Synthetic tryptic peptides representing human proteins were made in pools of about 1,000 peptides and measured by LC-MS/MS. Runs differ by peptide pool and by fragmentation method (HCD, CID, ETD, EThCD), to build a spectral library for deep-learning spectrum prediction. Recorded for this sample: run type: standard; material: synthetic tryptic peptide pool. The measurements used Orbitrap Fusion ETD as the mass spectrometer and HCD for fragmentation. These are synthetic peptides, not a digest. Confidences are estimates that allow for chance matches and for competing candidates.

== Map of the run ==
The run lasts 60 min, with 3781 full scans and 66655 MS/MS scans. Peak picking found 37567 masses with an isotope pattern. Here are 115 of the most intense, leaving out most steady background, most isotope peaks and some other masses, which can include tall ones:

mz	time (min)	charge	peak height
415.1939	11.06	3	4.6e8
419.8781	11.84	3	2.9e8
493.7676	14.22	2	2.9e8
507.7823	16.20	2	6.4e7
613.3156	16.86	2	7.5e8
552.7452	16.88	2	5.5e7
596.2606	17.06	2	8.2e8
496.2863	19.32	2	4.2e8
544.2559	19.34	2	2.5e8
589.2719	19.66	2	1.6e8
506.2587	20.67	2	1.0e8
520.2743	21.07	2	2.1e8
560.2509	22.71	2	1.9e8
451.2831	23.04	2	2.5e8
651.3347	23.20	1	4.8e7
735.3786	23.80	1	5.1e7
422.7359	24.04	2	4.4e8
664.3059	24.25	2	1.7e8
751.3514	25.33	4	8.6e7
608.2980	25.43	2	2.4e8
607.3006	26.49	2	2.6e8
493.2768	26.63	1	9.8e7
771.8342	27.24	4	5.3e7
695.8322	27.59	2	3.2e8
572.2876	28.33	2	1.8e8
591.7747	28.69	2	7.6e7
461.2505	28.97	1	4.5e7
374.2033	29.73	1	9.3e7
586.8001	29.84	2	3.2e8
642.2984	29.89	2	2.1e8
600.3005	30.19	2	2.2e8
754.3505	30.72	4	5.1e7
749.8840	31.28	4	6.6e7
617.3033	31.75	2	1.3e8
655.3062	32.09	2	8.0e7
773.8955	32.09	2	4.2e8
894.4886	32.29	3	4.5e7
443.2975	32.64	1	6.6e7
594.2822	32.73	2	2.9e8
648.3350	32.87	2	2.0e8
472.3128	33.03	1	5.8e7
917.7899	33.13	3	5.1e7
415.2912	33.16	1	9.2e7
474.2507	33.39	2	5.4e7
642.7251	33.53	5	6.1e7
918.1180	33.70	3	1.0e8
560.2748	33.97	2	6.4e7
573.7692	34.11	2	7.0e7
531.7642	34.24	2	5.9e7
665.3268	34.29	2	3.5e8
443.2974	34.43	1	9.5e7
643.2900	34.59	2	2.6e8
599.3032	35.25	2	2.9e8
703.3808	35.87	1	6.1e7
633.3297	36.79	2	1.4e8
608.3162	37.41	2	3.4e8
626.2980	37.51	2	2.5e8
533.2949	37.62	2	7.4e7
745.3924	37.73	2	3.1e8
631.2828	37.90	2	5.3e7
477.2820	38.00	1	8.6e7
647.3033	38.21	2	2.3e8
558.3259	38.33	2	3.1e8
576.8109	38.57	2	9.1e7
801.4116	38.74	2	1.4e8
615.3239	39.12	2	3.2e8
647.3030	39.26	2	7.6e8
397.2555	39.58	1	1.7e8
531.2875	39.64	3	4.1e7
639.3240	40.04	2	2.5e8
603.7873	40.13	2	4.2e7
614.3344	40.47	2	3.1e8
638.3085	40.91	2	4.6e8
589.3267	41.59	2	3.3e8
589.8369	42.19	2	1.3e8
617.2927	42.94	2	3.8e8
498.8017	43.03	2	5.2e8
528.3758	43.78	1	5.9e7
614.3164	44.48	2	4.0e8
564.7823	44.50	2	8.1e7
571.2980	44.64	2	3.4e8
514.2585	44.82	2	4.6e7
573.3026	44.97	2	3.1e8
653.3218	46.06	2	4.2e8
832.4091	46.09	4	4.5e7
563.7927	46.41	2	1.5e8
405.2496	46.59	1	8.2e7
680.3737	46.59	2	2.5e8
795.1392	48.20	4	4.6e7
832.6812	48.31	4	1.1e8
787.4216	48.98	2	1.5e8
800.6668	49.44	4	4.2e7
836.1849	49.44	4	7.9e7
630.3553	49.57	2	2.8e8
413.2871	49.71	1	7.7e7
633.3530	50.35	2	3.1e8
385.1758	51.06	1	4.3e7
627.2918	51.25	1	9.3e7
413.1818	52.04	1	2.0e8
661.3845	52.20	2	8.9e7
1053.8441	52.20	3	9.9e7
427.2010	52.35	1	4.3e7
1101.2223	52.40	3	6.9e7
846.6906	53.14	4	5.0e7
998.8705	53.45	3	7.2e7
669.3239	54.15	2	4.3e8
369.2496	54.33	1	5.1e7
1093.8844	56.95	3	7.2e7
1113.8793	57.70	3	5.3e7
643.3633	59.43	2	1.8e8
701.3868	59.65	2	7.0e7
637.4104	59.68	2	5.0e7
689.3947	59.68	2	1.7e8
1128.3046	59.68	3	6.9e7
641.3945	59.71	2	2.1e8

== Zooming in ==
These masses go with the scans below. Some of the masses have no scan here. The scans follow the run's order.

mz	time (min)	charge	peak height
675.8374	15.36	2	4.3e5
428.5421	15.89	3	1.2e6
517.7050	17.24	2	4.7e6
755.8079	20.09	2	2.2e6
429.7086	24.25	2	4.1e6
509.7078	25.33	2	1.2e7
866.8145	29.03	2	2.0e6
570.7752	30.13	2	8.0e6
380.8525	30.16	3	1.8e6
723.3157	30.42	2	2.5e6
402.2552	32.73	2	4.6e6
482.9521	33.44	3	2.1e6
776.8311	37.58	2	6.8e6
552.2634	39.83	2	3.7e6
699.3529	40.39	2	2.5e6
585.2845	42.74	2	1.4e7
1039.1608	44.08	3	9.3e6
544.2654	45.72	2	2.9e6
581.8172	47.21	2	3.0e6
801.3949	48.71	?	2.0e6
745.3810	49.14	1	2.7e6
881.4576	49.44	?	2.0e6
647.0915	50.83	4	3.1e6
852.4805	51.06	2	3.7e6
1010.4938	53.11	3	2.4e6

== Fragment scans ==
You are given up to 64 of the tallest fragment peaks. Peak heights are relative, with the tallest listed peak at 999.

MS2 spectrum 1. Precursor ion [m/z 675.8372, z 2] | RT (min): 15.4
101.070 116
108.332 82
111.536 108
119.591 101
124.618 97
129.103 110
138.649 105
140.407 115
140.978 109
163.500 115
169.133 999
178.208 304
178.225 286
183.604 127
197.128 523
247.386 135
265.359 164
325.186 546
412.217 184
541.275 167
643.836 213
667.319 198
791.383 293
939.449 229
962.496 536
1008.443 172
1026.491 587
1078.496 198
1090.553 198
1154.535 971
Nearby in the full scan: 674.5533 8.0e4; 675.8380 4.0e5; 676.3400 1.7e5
Peptide: PVQSSTNTM[+15.9949]TIR (85%) or something unlisted (15%)
Identified fragments: 169.133 = a2, 1154.535 = y10, 1026.491 = y9, 325.186 = b3, 962.496 = y9-CH4SO, 197.128 = b2, 939.449 = y8, 643.836 = prec-CH4SO^2, 1090.553 = y10-CH4SO, 667.319 = prec-NH3^2, 412.217 = b4, 101.070 = immonium Q

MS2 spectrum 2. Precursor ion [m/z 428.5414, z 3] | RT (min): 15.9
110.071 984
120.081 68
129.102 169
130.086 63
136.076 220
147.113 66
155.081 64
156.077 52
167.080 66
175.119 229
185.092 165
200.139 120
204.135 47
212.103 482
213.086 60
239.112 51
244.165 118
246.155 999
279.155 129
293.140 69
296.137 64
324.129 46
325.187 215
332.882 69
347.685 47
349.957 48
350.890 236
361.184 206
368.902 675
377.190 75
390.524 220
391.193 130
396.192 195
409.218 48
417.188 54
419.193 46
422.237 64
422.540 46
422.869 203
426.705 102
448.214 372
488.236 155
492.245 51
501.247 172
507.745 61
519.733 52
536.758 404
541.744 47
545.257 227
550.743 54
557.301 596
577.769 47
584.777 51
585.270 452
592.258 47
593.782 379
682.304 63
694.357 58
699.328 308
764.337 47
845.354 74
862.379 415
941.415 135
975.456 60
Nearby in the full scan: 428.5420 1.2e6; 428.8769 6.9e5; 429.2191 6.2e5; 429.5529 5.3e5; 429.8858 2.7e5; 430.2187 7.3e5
Peptide: PPNIYNHSDAR (99%)
Identified fragments: 246.155 = y2, 110.071 = immonium H, 212.103 = int(PN), 585.270 = y5, 862.379 = y7, 593.782 = y10^2, 448.214 = y4, 175.119 = y1, 545.257 = y9^2, 136.076 = immonium Y, 325.187 = int(PNI), 361.184 = y3, 422.869 = prec-NH3^3, 396.192 = y10^3, 488.236 = y8^2, 391.193 = int(NIY), 845.354 = y7-NH3, 293.140 = y5^2, 422.237 = b4, 975.456 = y8, 519.733 = b9^2, 584.777 = y10-H2O^2, 422.540 = prec-H2O^3

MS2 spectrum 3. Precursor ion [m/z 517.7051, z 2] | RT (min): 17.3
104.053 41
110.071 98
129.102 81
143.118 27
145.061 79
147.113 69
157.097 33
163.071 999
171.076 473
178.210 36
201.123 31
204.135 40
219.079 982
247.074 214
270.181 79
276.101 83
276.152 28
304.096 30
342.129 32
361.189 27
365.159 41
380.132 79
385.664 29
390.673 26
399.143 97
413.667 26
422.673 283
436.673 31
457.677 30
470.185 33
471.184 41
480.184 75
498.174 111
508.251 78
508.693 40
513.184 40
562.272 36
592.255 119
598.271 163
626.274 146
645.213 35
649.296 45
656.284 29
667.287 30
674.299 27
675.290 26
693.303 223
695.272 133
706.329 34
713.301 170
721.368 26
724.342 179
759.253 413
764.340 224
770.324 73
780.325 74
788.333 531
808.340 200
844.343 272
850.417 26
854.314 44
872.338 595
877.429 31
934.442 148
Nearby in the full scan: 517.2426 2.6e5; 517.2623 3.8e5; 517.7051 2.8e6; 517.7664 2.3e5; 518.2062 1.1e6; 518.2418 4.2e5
Peptide: DMGGHM[+15.9949]GGLSG (99%)
Identified fragments: 163.071 = y2, 219.079 = a2, 872.338 = b9, 788.333 = y9, 759.253 = b8, 844.343 = a9, 247.074 = b2, 808.340 = b9-CH4SO, 724.342 = y9-CH4SO, 713.301 = y8-H2O, 498.174 = b5, 110.071 = immonium H, 399.143 = int(GGHM[+15.9949]), 276.101 = a3, 145.061 = y2-H2O, 380.132 = b8^2, 480.184 = b10^2, 770.324 = y9-H2O, 471.184 = b10-H2O^2, 104.053 = immonium M, 645.213 = b6, 470.185 = a5, 201.123 = int(LS), 436.673 = b9^2, 304.096 = b3, 656.284 = y7-H2O, 385.664 = y9-H2O^2, 276.152 = y3

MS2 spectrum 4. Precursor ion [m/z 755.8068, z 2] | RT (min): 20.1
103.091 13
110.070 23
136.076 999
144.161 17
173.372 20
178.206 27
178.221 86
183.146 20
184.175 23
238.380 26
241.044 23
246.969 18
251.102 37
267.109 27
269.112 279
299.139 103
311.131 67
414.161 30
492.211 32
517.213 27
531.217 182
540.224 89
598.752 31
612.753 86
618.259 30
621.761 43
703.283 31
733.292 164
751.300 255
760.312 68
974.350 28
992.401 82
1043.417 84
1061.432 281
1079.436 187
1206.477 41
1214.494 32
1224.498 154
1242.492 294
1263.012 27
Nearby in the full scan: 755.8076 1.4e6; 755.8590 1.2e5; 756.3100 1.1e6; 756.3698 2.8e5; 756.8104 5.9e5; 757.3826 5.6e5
Peptide: EHGPNTDPSGSYYS (90%)
Identified fragments: 136.076 = immonium Y, 1242.492 = b12, 1061.432 = b11-H2O, 269.112 = y2, 751.300 = b7, 1079.436 = b11, 531.217 = b11-H2O^2, 733.292 = b7-H2O, 1224.498 = b12-H2O, 540.224 = b11^2, 612.753 = b12-H2O^2, 992.401 = b10, 760.312 = y7, 621.761 = b12^2, 251.102 = y2-H2O, 492.211 = int(PSGSY), 1214.494 = a12, 703.283 = b13^2, 414.161 = y3-H2O, 618.259 = b6-H2O, 517.213 = b5-H2O, 267.109 = b2, 110.070 = immonium H

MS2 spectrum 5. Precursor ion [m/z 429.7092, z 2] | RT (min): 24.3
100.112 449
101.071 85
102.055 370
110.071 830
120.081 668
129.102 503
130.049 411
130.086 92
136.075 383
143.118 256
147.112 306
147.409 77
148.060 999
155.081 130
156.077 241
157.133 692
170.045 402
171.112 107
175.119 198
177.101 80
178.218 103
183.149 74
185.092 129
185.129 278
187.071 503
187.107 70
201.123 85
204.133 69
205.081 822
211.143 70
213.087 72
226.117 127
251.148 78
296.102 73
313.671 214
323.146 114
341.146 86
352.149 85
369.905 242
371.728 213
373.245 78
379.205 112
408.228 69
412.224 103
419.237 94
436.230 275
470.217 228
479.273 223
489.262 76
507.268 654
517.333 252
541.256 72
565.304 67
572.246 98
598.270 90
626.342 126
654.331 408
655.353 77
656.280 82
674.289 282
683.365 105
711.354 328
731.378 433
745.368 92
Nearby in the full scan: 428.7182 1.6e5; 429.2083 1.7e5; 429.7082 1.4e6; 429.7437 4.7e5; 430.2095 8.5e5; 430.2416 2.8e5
Peptide: ALGHGAFGE (99%)
Identified fragments: 148.060 = y1, 110.071 = immonium H, 205.081 = y2, 157.133 = a2, 120.081 = immonium F, 507.268 = b6, 187.071 = y2-H2O, 130.049 = y1-H2O, 654.331 = b7, 102.055 = immonium E, 711.354 = b8, 674.289 = y7, 185.129 = b2, 436.230 = b5, 143.118 = int(LG-CO), 479.273 = a6, 626.342 = a7, 323.146 = int(GHGA), 379.205 = b4, 171.112 = int(LG), 683.365 = a8, 352.149 = y3, 656.280 = y7-H2O, 489.262 = b6-H2O, 408.228 = a5

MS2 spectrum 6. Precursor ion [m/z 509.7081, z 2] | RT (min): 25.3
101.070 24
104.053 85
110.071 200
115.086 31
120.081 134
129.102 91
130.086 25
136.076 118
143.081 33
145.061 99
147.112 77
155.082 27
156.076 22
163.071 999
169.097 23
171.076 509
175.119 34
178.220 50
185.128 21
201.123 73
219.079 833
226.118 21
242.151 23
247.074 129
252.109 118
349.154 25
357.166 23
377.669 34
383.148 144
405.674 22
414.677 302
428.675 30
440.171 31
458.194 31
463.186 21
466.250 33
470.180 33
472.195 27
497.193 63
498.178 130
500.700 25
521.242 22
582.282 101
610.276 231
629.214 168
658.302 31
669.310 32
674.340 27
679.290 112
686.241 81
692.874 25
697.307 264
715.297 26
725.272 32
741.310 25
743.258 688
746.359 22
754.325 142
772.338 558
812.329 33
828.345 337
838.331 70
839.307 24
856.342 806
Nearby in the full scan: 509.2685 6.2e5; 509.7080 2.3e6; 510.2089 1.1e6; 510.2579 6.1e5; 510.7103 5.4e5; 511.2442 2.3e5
Against scan 3, this peptide measures about 15.99 Da lighter. The peaks in common include scan 3's b2, b5 and y2. Shifted by that mass, divided by the ion's charge: scan 3's b6 to 629.214, b8 to 743.258, b9 to 856.342, b9^2 to 428.675, b10^2 to 472.195.
Peptide: DMGGHMGGLSG (99%)
Identified fragments: 163.071 = y2, 219.079 = a2, 856.342 = b9, 743.258 = b8, 772.338 = y9, 828.345 = a9, 697.307 = y8-H2O, 110.071 = immonium H, 629.214 = b6, 383.148 = int(MGGH), 754.325 = y9-H2O, 498.178 = b5, 247.074 = b2, 252.109 = int(GGH), 145.061 = y2-H2O, 104.053 = immonium M, 686.241 = b7, 201.123 = int(LS), 838.331 = b9-H2O, 377.669 = y9-H2O^2, 470.180 = a5, 658.302 = y7, 428.675 = b9^2, 472.195 = b10^2, 500.700 = prec-H2O^2, 349.154 = y8-H2O^2, 521.242 = y6, 463.186 = b10-H2O^2

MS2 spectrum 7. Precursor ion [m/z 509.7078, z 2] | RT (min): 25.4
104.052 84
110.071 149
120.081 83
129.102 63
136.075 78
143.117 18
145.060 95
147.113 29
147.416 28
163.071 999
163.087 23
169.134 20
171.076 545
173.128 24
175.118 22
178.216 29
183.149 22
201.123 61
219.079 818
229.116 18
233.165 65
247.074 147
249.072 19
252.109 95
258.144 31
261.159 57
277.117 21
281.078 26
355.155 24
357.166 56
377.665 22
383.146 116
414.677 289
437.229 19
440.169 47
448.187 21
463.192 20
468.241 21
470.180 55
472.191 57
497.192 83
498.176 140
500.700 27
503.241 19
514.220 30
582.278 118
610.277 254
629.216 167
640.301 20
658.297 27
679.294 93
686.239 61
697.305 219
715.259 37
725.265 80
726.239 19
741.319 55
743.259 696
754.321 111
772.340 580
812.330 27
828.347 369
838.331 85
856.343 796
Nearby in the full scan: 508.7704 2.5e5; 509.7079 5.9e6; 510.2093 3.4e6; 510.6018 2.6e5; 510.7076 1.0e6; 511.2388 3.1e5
The same precursor as scan 6 and at about the same time. The peaks in common include that scan's b6, b7, b8, b9, b10^2, y2, y7 and y9.
Peptide: DMGGHMGGLSG (99%)
Identified fragments: 163.071 = y2, 219.079 = a2, 856.343 = b9, 743.259 = b8, 772.340 = y9, 828.347 = a9, 697.305 = y8-H2O, 629.216 = b6, 110.071 = immonium H, 247.074 = b2, 498.176 = b5, 383.146 = int(MGGH), 252.109 = int(GGH), 145.060 = y2-H2O, 838.331 = b9-H2O, 104.052 = immonium M, 201.123 = int(LS), 686.239 = b7, 472.191 = b10^2, 470.180 = a5, 715.259 = a8, 258.144 = y3-H2O, 500.700 = prec-H2O^2, 658.297 = y7, 173.128 = int(LS-CO), 377.665 = y9-H2O^2

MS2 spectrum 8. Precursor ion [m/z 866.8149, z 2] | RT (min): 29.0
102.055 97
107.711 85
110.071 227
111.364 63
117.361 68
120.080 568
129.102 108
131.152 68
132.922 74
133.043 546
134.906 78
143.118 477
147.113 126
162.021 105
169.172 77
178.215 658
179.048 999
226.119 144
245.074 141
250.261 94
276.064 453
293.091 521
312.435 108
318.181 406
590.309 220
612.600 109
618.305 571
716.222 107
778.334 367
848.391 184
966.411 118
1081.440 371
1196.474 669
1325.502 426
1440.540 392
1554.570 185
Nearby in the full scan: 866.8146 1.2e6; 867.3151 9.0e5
Peptide: GLFYHC[+57.0215]STDDEDNC[+57.0215] (99%)
Identified fragments: 179.048 = y1, 1196.474 = b10, 618.305 = b5, 120.080 = immonium F, 133.043 = immonium C(cam), 293.091 = y2, 143.118 = a2, 276.064 = y2-NH3, 1325.502 = b11, 318.181 = b3, 1440.540 = b12, 1081.440 = b9, 778.334 = b6, 110.071 = immonium H, 590.309 = a5, 1554.570 = b13, 245.074 = int(DE), 966.411 = b8, 102.055 = immonium E

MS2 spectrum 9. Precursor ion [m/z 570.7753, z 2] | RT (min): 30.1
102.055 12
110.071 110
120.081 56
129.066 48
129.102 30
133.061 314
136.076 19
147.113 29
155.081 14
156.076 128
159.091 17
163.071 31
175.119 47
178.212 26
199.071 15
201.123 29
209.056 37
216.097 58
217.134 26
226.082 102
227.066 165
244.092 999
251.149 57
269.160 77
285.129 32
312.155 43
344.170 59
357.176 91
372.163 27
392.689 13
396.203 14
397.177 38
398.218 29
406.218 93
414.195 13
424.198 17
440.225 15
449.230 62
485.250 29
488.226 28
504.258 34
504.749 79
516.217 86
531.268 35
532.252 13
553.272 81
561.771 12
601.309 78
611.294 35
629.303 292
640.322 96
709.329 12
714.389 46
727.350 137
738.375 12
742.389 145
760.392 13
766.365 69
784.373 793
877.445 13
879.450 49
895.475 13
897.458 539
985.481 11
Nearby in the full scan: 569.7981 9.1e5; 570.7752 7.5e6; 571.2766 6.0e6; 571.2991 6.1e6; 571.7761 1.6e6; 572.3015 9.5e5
Peptide: DQLGSSFHLH (99%)
Identified fragments: 244.092 = b2, 784.373 = y7, 897.458 = y8, 227.066 = b2-NH3, 727.350 = y6, 156.076 = y1, 110.071 = immonium H, 226.082 = b2-H2O, 640.322 = y5, 406.218 = y3, 357.176 = b3, 504.749 = y9-NH3^2, 269.160 = y2, 766.365 = y7-H2O, 449.230 = y8^2, 216.097 = a2, 251.149 = y2-H2O, 120.081 = immonium F, 879.450 = y8-H2O, 504.258 = y9-H2O^2, 285.129 = int(FH), 398.218 = int(FHL), 485.250 = int(SFHL), 372.163 = int(SFH), 440.225 = y8-H2O^2, 392.689 = y7^2, 414.195 = b4, 561.771 = prec-H2O^2

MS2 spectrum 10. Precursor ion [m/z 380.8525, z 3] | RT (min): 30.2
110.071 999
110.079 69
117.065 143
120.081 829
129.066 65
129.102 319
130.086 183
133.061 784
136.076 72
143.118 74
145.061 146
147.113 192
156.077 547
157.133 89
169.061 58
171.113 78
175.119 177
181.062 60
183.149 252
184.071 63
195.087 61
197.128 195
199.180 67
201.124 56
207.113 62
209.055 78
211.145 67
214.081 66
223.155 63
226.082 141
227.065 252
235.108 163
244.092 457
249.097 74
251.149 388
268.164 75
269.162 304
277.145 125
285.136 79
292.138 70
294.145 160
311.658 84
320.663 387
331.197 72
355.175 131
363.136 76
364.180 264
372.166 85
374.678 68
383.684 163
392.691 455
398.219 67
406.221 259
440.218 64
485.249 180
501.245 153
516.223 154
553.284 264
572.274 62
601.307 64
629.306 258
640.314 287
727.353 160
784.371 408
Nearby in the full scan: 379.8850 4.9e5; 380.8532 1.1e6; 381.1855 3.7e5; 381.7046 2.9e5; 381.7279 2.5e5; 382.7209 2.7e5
Same neutral mass as scan 9, in a different charge state and at about the same time. Recurring here: that scan's b2, y1, y2, y3, y5, y6, y7 and y7^2.
Peptide: DQLGSSFHLH (99%)
Identified fragments: 110.071 = immonium H, 120.081 = immonium F, 156.077 = y1, 244.092 = b2, 392.691 = y7^2, 784.371 = y7, 251.149 = y2-H2O, 320.663 = y5^2, 269.162 = y2, 640.314 = y5, 364.180 = y6^2, 553.284 = y4, 406.221 = y3, 227.065 = b2-NH3, 485.249 = int(SFHL), 235.108 = int(SF), 383.684 = y7-H2O^2, 727.353 = y6, 145.061 = int(GS), 117.065 = int(GS-CO), 226.082 = b2-H2O, 355.175 = y6-H2O^2, 277.145 = y4^2, 372.166 = int(SFH), 311.658 = y5-H2O^2, 285.136 = int(FH), 171.113 = int(LG), 143.118 = int(LG-CO), 398.219 = int(FHL), 440.218 = y8-H2O^2, 207.113 = int(SF-CO)

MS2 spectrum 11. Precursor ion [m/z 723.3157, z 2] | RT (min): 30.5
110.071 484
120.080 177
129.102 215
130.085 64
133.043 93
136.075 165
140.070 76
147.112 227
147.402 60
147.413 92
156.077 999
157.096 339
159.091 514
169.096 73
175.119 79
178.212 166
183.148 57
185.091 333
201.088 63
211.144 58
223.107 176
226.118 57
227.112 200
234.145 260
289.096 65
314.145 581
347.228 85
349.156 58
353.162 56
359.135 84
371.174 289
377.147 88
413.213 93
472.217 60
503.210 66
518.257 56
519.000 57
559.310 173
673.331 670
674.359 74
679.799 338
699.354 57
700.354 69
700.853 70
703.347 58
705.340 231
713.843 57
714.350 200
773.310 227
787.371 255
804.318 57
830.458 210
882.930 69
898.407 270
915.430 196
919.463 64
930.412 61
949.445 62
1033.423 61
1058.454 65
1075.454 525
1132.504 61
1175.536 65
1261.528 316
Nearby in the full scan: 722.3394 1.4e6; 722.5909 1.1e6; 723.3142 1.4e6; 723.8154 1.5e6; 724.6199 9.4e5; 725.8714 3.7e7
Peptide: SPWC[+57.0215]QNPYVSAH (99%)
Identified fragments: 156.077 = y1, 673.331 = y6, 314.145 = y3, 1075.454 = y9, 159.091 = immonium W, 110.071 = immonium H, 157.096 = a2, 679.799 = y11^2, 185.091 = b2, 1261.528 = y10, 371.174 = b3, 898.407 = y8-NH3, 787.371 = y7, 773.310 = b6, 227.112 = y2, 915.430 = y8, 136.075 = immonium Y, 413.213 = y4, 133.043 = immonium C(cam), 289.096 = int(C[+57.0215]Q), 1058.454 = y9-NH3, 1033.423 = b8, 1132.504 = b9, 353.162 = b3-H2O, 518.257 = int(PYVSA)

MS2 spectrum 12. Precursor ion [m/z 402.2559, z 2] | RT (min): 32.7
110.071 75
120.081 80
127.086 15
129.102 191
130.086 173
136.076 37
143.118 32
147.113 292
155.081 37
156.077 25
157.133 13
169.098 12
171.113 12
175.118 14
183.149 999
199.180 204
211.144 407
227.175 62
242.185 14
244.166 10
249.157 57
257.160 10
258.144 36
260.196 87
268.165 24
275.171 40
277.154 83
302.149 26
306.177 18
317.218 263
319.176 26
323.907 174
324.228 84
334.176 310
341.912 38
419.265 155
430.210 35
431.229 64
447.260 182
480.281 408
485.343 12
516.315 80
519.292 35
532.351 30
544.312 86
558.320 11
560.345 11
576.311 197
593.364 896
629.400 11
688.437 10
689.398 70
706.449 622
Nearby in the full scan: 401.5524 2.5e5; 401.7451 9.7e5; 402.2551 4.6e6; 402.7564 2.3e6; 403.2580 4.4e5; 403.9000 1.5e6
Peptide: PIIYGIK (99%)
Identified fragments: 183.149 = a2, 593.364 = y5, 706.449 = y6, 480.281 = y4, 211.144 = b2, 334.176 = int(IYG), 147.113 = y1, 317.218 = y3, 199.180 = int(II-CO), 129.102 = y1-H2O, 447.260 = int(IIYG), 130.086 = y1-NH3, 260.196 = y2, 544.312 = b5, 324.228 = b3, 277.154 = int(IY), 516.315 = a5, 227.175 = int(II), 249.157 = int(IY-CO), 136.076 = immonium Y, 143.118 = int(GI-CO), 242.185 = y2-H2O, 171.113 = int(GI)

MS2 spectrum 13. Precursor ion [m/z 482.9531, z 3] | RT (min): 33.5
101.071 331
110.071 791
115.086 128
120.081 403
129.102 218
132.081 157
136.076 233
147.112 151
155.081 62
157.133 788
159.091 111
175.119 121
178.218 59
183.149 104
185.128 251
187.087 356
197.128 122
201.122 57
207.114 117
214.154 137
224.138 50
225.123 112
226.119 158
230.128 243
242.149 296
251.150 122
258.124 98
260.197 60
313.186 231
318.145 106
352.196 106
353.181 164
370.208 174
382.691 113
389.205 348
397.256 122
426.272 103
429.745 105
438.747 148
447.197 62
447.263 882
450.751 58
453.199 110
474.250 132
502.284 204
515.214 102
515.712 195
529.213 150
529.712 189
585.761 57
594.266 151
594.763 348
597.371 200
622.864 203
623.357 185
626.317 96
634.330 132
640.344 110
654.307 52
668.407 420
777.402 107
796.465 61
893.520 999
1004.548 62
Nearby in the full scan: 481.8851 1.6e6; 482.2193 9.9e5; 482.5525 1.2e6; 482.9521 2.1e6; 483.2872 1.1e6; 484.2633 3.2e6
Peptide: ALQLQPQASLHLK (99%)
Identified fragments: 893.520 = y8, 447.263 = y8^2, 110.071 = immonium H, 157.133 = a2, 668.407 = y6, 101.071 = immonium Q, 242.149 = int(LQ), 185.128 = b2, 313.186 = b3, 129.102 = y1-H2O, 502.284 = y9-H2O^2, 622.864 = y11-H2O^2, 597.371 = y5, 623.357 = y11-NH3^2, 370.208 = int(QLQ), 226.119 = int(QP), 147.112 = y1, 438.747 = y8-NH3^2, 214.154 = int(LQ-CO), 634.330 = int(PQASLH), 251.150 = int(LH), 397.256 = y3, 426.272 = b4, 1004.548 = y9-NH3, 796.465 = y7, 260.197 = y2, 201.122 = int(SL)

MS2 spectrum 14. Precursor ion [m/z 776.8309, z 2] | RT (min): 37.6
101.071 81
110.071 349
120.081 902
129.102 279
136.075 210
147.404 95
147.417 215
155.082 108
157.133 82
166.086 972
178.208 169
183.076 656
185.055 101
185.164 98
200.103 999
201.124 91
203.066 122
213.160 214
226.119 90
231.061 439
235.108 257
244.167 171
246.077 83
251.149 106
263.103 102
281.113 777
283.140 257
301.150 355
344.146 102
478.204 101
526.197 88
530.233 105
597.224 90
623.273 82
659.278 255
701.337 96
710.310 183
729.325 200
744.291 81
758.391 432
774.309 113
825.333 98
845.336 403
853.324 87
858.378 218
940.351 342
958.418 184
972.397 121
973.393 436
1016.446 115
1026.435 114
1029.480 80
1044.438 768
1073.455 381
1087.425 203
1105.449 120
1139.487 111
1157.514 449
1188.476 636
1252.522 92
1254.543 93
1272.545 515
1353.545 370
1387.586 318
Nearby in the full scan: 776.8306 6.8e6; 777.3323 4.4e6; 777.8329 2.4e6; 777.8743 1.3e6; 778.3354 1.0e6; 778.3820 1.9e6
Peptide: AQTFSGHEDALDDF (99%)
Identified fragments: 200.103 = b2, 166.086 = y1, 120.081 = immonium F, 281.113 = y2, 1044.438 = b10, 183.076 = b2-NH3, 1272.545 = b12, 1157.514 = b11, 231.061 = int(DD), 973.393 = b9, 1353.545 = y12, 301.150 = b3, 110.071 = immonium H, 1387.586 = b13, 235.108 = int(FS), 283.140 = b3-H2O, 858.378 = b8, 1087.425 = y10-H2O, 729.325 = b7, 203.066 = int(DD-CO), 1105.449 = y10, 1016.446 = a10, 1026.435 = b10-H2O, 1139.487 = b11-H2O, 263.103 = y2-H2O, 344.146 = int(LDD), 478.204 = b9-H2O^2, 701.337 = a7, 1254.543 = b12-H2O, 1252.522 = y11, 101.071 = immonium Q

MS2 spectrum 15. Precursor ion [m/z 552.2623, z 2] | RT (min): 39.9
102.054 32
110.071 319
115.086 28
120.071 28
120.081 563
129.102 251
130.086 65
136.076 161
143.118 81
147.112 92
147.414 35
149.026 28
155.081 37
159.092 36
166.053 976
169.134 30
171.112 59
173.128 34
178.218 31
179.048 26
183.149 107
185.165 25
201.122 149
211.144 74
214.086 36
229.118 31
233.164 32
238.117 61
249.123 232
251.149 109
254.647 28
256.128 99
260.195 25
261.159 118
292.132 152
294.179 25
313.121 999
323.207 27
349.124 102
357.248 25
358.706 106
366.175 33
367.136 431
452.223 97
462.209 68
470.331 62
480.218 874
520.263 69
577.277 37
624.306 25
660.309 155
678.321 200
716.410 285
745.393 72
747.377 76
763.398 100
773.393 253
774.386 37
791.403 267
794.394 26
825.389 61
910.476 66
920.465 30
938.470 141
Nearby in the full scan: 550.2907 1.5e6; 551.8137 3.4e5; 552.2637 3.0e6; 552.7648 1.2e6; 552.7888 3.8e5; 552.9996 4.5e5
Peptide: NDHLPTIFM[+15.9949] (99%)
Identified fragments: 313.121 = y2, 166.053 = y1, 480.218 = b4, 120.081 = immonium F, 367.136 = b3, 110.071 = immonium H, 791.403 = b7, 773.393 = b7-H2O, 249.123 = y2-CH4SO, 678.321 = b6, 660.309 = b6-H2O, 938.470 = b8, 261.159 = int(IF), 251.149 = int(HL), 183.149 = int(LP-CO), 349.124 = b3-H2O, 763.398 = a7, 452.223 = a4, 211.144 = int(LP), 520.263 = prec-CH4SO^2, 462.209 = b4-H2O, 910.476 = a8, 577.277 = b5, 774.386 = b7-H2O 13C, 366.175 = int(DHL), 102.054 = y1-CH4SO, 233.164 = int(IF-CO), 920.465 = b8-H2O, 624.306 = y5

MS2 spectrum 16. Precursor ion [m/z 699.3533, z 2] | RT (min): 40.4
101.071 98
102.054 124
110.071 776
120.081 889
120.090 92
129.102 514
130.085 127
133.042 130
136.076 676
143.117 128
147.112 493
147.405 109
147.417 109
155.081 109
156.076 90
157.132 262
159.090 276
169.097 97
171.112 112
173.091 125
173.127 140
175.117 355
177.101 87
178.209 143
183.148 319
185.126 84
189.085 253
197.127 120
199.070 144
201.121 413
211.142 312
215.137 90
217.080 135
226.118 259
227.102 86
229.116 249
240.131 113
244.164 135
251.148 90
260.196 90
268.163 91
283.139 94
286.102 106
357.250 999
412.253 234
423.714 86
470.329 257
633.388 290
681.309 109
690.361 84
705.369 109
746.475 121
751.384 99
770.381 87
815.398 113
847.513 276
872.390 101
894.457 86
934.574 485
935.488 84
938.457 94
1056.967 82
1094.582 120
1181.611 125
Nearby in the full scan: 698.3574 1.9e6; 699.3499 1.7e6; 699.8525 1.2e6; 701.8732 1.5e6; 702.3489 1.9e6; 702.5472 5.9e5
Peptide: DTSC[+57.0215]STIYLPLK (99%)
Identified fragments: 357.250 = y3, 136.076 = immonium Y, 129.102 = y1-H2O, 147.112 = y1, 934.574 = y8, 633.388 = y5, 847.513 = y7, 470.329 = y4, 189.085 = a2, 199.070 = b2-H2O, 217.080 = b2, 133.042 = immonium C(cam), 130.085 = y1-NH3, 1181.611 = y10, 746.475 = y6, 1094.582 = y9, 286.102 = b3-H2O, 260.196 = y2, 690.361 = prec-H2O^2

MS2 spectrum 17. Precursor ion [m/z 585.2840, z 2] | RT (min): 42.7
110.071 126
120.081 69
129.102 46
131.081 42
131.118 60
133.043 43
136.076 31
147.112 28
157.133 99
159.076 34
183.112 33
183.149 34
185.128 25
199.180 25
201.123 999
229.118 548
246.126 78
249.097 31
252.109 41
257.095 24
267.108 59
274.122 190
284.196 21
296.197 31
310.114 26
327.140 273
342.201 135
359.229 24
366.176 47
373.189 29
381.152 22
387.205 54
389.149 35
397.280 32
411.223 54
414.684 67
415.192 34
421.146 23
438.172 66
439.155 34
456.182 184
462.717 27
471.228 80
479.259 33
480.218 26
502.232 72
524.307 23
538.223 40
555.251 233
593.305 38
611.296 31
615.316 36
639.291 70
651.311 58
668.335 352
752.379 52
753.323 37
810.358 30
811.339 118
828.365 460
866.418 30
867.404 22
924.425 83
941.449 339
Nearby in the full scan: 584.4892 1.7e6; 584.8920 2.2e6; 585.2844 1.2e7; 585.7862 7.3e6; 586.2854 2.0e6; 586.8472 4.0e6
Peptide: DILC[+57.0215]LVEHNG (99%)
Identified fragments: 201.123 = a2, 229.118 = b2, 828.365 = y7, 668.335 = y6, 941.449 = y8, 327.140 = y3, 555.251 = y5, 274.122 = int(LC[+57.0215]), 456.182 = y4, 342.201 = b3, 110.071 = immonium H, 811.339 = y7-NH3, 924.425 = y8-NH3, 471.228 = y8^2, 246.126 = int(LC[+57.0215]-CO), 502.232 = b4, 414.684 = y7^2, 438.172 = y4-H2O, 267.108 = int(EH), 651.311 = y6-NH3, 387.205 = int(ILC[+57.0215]), 366.176 = int(VEH), 133.043 = immonium C(cam), 252.109 = int(HN), 538.223 = y5-NH3, 615.316 = b5, 439.155 = y4-NH3, 415.192 = y7^2 13C, 479.259 = int(LVEH), 249.097 = int(EH-H2O), 810.358 = y7-H2O, 373.189 = int(C[+57.0215]LV), 462.717 = y8-NH3^2, 310.114 = y3-NH3, 480.218 = int(VEHN), 381.152 = int(EHN)

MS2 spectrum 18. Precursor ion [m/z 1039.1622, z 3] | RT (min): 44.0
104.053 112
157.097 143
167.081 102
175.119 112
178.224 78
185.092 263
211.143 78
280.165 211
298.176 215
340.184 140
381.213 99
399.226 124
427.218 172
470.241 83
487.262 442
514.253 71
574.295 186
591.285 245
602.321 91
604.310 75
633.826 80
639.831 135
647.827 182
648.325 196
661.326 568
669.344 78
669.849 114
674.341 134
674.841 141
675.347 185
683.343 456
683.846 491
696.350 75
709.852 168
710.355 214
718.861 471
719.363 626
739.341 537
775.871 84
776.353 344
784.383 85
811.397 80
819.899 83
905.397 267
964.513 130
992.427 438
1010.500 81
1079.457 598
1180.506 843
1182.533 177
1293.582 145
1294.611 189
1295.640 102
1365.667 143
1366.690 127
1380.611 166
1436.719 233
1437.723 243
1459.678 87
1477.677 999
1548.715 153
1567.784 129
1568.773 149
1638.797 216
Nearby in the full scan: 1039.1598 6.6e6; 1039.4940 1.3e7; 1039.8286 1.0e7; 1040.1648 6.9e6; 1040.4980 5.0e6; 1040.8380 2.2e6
Peptide: SPLESLSLHGC[+57.0215]LAAMAPSITSSEDSSPSQR (99%)
Identified fragments: 1477.677 = y14, 1180.506 = y11, 719.363 = b14^2 13C, 1079.457 = y10, 661.326 = y6, 739.341 = y14^2, 683.846 = b13^2 13C, 718.861 = b14^2, 683.343 = b13^2, 487.262 = y4, 992.427 = y9, 776.353 = y7, 905.397 = y8, 185.092 = b2, 591.285 = b11^2, 1437.723 = b14 13C, 1436.719 = b14, 1638.797 = b16, 298.176 = b3, 710.355 = b14-H2O^2 13C, 280.165 = b3-H2O, 648.325 = b12^2 13C, 574.295 = y5, 675.347 = b13-H2O^2 13C2, 647.827 = b12^2, 427.218 = b4, 709.852 = b14-H2O^2, 1380.611 = y13, 1548.715 = y15, 1293.582 = y12, 157.097 = a2, 674.841 = b13-H2O^2 13C, 340.184 = int(PLE), 674.341 = b13-H2O^2, 964.513 = b9, 399.226 = a4, 104.053 = immonium M, 175.119 = y1, 167.081 = b2-H2O, 1459.678 = y14-H2O, 784.383 = b15^2, 819.899 = b16^2, 211.143 = int(PL), 696.350 = b7-H2O, 514.253 = b5

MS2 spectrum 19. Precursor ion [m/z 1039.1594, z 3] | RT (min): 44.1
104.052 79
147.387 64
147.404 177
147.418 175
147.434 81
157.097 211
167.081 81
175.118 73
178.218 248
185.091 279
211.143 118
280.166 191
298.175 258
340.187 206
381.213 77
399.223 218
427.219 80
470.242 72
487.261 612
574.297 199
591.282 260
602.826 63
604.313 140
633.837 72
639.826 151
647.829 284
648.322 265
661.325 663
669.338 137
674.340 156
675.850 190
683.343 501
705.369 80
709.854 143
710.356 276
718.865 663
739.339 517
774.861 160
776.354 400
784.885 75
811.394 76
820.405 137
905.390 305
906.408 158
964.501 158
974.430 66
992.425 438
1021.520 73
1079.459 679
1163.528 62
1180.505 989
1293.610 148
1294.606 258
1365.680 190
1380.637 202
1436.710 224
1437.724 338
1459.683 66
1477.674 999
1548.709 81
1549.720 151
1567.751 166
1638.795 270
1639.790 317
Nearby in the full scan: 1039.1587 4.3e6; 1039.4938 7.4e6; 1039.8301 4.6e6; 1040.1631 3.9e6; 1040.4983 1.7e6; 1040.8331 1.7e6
Same precursor as scan 18 and at about the same time. The peaks in common include scan 18's y9, y10, y11, y12, y13, y14, y14^2 and y15.
Peptide: SPLESLSLHGC[+57.0215]LAAMAPSITSSEDSSPSQR (99%)
Identified fragments: 1477.674 = y14, 1180.505 = y11, 1079.459 = y10, 661.325 = y6, 718.865 = b14^2, 487.261 = y4, 739.339 = y14^2, 683.343 = b13^2, 992.425 = y9, 776.354 = y7, 1437.724 = b14 13C, 1639.790 = b16 13C, 905.390 = y8, 647.829 = b12^2, 185.091 = b2, 1638.795 = b16, 648.322 = b12^2 13C, 591.282 = b11^2, 298.175 = b3, 1436.710 = b14, 399.223 = a4, 157.097 = a2, 340.187 = int(PLE), 1380.637 = y13, 574.297 = y5, 280.166 = b3-H2O, 1365.680 = b13, 1567.751 = b15, 774.861 = y15^2, 964.501 = b9, 906.408 = y8 13C, 674.340 = b13-H2O^2, 1549.720 = b15-H2O, 1293.610 = y12, 709.854 = b14-H2O^2, 211.143 = int(PL), 1548.709 = y15, 167.081 = b2-H2O, 427.219 = b4, 104.052 = immonium M, 175.118 = y1, 1021.520 = b10, 470.242 = y4-NH3, 974.430 = y9-H2O, 1459.683 = y14-H2O, 1163.528 = b11-H2O

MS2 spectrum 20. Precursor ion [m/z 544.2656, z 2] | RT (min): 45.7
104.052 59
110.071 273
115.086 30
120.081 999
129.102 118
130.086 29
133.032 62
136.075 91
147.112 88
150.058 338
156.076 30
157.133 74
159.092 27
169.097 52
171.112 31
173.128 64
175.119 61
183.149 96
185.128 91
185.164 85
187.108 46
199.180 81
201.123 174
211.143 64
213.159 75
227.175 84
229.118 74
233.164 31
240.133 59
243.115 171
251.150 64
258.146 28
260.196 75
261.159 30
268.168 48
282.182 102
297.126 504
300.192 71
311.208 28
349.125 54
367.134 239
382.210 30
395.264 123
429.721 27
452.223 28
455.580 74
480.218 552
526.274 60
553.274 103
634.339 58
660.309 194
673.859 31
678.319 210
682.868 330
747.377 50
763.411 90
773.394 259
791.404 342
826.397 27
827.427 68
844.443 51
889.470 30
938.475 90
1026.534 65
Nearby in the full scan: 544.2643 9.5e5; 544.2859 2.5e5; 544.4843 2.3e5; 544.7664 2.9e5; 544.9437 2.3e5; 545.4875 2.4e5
Relative to scan 15, this peptide measures about 15.99 Da lighter. Shared peaks include that scan's b3, b4, b6, b7 and b8. Moved by the same mass: that scan's y1 to 150.058, y2 to 297.126.
Peptide: NDHLPTIFM (99%)
Identified fragments: 120.081 = immonium F, 480.218 = b4, 297.126 = y2, 791.404 = b7, 150.058 = y1, 110.071 = immonium H, 773.394 = b7-H2O, 367.134 = b3, 678.319 = b6, 660.309 = b6-H2O, 183.149 = int(LP-CO), 938.475 = b8, 763.411 = a7, 251.150 = int(HL), 211.143 = int(LP), 104.052 = immonium M, 349.125 = b3-H2O, 233.164 = int(IF-CO), 261.159 = int(IF), 452.223 = a4

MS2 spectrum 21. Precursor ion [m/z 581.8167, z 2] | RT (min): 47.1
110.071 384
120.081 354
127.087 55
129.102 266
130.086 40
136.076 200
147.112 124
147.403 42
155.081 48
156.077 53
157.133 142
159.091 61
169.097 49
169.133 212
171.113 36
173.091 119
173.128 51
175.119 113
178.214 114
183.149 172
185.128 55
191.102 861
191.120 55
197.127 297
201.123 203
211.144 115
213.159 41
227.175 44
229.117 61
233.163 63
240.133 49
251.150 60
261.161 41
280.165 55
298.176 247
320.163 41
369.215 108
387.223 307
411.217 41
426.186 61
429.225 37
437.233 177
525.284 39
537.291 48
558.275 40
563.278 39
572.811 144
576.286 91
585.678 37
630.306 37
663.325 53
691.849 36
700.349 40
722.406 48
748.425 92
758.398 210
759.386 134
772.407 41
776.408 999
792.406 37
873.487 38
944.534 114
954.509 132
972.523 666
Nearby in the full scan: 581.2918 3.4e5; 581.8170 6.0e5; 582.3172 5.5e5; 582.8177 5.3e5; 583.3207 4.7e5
Peptide: KNWFSLPVTA (99%)
Identified fragments: 776.408 = b6, 191.102 = y2, 972.523 = b8, 120.081 = immonium F, 387.223 = y4, 197.127 = int(PV), 298.176 = int(SLP), 169.133 = int(PV-CO), 758.398 = b6-H2O, 201.123 = int(SL), 437.233 = b7^2, 183.149 = int(LP-CO), 572.811 = prec-H2O^2, 759.386 = b6-NH3, 954.509 = b8-H2O, 173.091 = y2-H2O, 211.144 = int(LP), 944.534 = a8, 369.215 = y4-H2O, 576.286 = b4, 159.091 = immonium W, 280.165 = int(SLP-H2O), 663.325 = b5, 173.128 = int(SL-CO), 537.291 = b9^2, 411.217 = b3-H2O, 558.275 = b4-H2O, 429.225 = b3

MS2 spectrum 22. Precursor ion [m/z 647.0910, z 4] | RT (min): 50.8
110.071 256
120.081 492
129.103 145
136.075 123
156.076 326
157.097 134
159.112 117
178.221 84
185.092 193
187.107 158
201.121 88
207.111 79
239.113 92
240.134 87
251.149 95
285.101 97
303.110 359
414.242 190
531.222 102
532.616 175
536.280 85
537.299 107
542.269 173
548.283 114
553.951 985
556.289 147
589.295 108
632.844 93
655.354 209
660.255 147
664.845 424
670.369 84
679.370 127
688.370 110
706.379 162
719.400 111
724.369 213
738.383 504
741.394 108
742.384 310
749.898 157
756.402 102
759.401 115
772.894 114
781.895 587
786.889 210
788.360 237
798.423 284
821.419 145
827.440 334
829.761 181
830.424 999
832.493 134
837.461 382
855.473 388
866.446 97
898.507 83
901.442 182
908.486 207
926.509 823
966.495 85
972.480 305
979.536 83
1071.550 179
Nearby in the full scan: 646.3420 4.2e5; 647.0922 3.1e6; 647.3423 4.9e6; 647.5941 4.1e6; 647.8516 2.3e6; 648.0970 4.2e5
Peptide: VSFAHLSLAPSFGSLVALKELDM[+15.9949]H (99%)
Identified fragments: 830.424 = y15^2, 553.951 = y15^3, 926.509 = b9, 781.895 = y14^2, 738.383 = y13^2, 120.081 = immonium F, 664.845 = y12^2, 855.473 = b8, 837.461 = b8-H2O, 303.110 = y2, 156.076 = y1, 742.384 = b7, 972.480 = y8, 798.423 = b16-H2O^2, 110.071 = immonium H, 788.360 = y6, 724.369 = b7-H2O, 655.354 = b6, 908.486 = y8-CH4SO, 185.092 = int(PS), 901.442 = y7, 1071.550 = y9, 542.269 = b5, 706.379 = y13-CH4SO^2, 187.107 = b2, 749.898 = y14-CH4SO^2, 821.419 = y15-H2O^2, 157.097 = int(PS-CO), 159.112 = a2, 772.894 = y14-H2O^2, 589.295 = int(PSFGSL), 531.222 = y4, 285.101 = y2-H2O, 251.149 = int(HL), 632.844 = y12-CH4SO^2, 239.113 = y2-CH4SO, 201.121 = int(LS), 536.280 = y9^2, 898.507 = a9

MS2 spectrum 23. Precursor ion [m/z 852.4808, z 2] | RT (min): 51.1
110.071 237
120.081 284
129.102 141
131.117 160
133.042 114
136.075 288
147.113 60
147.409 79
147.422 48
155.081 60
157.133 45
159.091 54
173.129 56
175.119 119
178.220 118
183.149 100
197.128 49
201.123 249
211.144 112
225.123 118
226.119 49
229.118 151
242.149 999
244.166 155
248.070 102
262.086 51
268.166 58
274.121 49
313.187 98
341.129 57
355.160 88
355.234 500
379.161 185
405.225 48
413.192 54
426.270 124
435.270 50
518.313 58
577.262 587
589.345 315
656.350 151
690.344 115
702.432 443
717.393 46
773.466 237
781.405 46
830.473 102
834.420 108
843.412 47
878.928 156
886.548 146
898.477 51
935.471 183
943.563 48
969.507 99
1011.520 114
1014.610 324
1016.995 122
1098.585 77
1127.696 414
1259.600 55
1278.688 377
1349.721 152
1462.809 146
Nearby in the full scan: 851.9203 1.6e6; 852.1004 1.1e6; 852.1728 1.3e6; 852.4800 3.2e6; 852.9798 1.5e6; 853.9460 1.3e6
Peptide: IQLAPAVHLALPTC[+57.0215]SL (99%)
Identified fragments: 242.149 = b2, 577.262 = y5, 355.234 = b3, 1127.696 = b11, 1278.688 = y12, 1014.610 = b10, 589.345 = int(PAVHLA), 201.123 = y2-H2O, 110.071 = immonium H, 379.161 = y3, 1349.721 = y13, 1462.809 = y14, 426.270 = b4, 225.123 = b2-NH3, 690.344 = y6, 133.042 = immonium C(cam), 1011.520 = y9, 211.144 = int(LP), 830.473 = b8, 248.070 = int(C[+57.0215]S), 183.149 = int(LP-CO), 313.187 = int(QLA), 518.313 = int(PAVHL), 268.166 = int(PAV), 262.086 = int(TC[+57.0215]), 435.270 = int(HLAL), 405.225 = int(PAVH), 943.563 = b9

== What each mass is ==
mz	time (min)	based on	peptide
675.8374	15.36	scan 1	PVQSSTNTM[+15.9949]TIR
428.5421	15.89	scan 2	PPNIYNHSDAR
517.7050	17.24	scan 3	DMGGHM[+15.9949]GGLSG
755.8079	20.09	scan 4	EHGPNTDPSGSYYS
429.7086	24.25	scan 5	ALGHGAFGE
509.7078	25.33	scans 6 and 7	DMGGHMGGLSG
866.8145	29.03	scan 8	GLFYHC[+57.0215]STDDEDNC[+57.0215]
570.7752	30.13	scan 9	DQLGSSFHLH
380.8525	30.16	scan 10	DQLGSSFHLH
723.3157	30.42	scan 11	SPWC[+57.0215]QNPYVSAH
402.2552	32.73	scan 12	PIIYGIK
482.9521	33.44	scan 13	ALQLQPQASLHLK
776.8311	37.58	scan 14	AQTFSGHEDALDDF
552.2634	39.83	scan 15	NDHLPTIFM[+15.9949]
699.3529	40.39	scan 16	DTSC[+57.0215]STIYLPLK
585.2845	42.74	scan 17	DILC[+57.0215]LVEHNG
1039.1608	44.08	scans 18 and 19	SPLESLSLHGC[+57.0215]LAAMAPSITSSEDSSPSQR
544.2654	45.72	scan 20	NDHLPTIFM
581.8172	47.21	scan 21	KNWFSLPVTA
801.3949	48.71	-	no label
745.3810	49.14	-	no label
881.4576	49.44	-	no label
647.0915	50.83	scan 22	VSFAHLSLAPSFGSLVALKELDM[+15.9949]H
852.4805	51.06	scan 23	IQLAPAVHLALPTC[+57.0215]SL
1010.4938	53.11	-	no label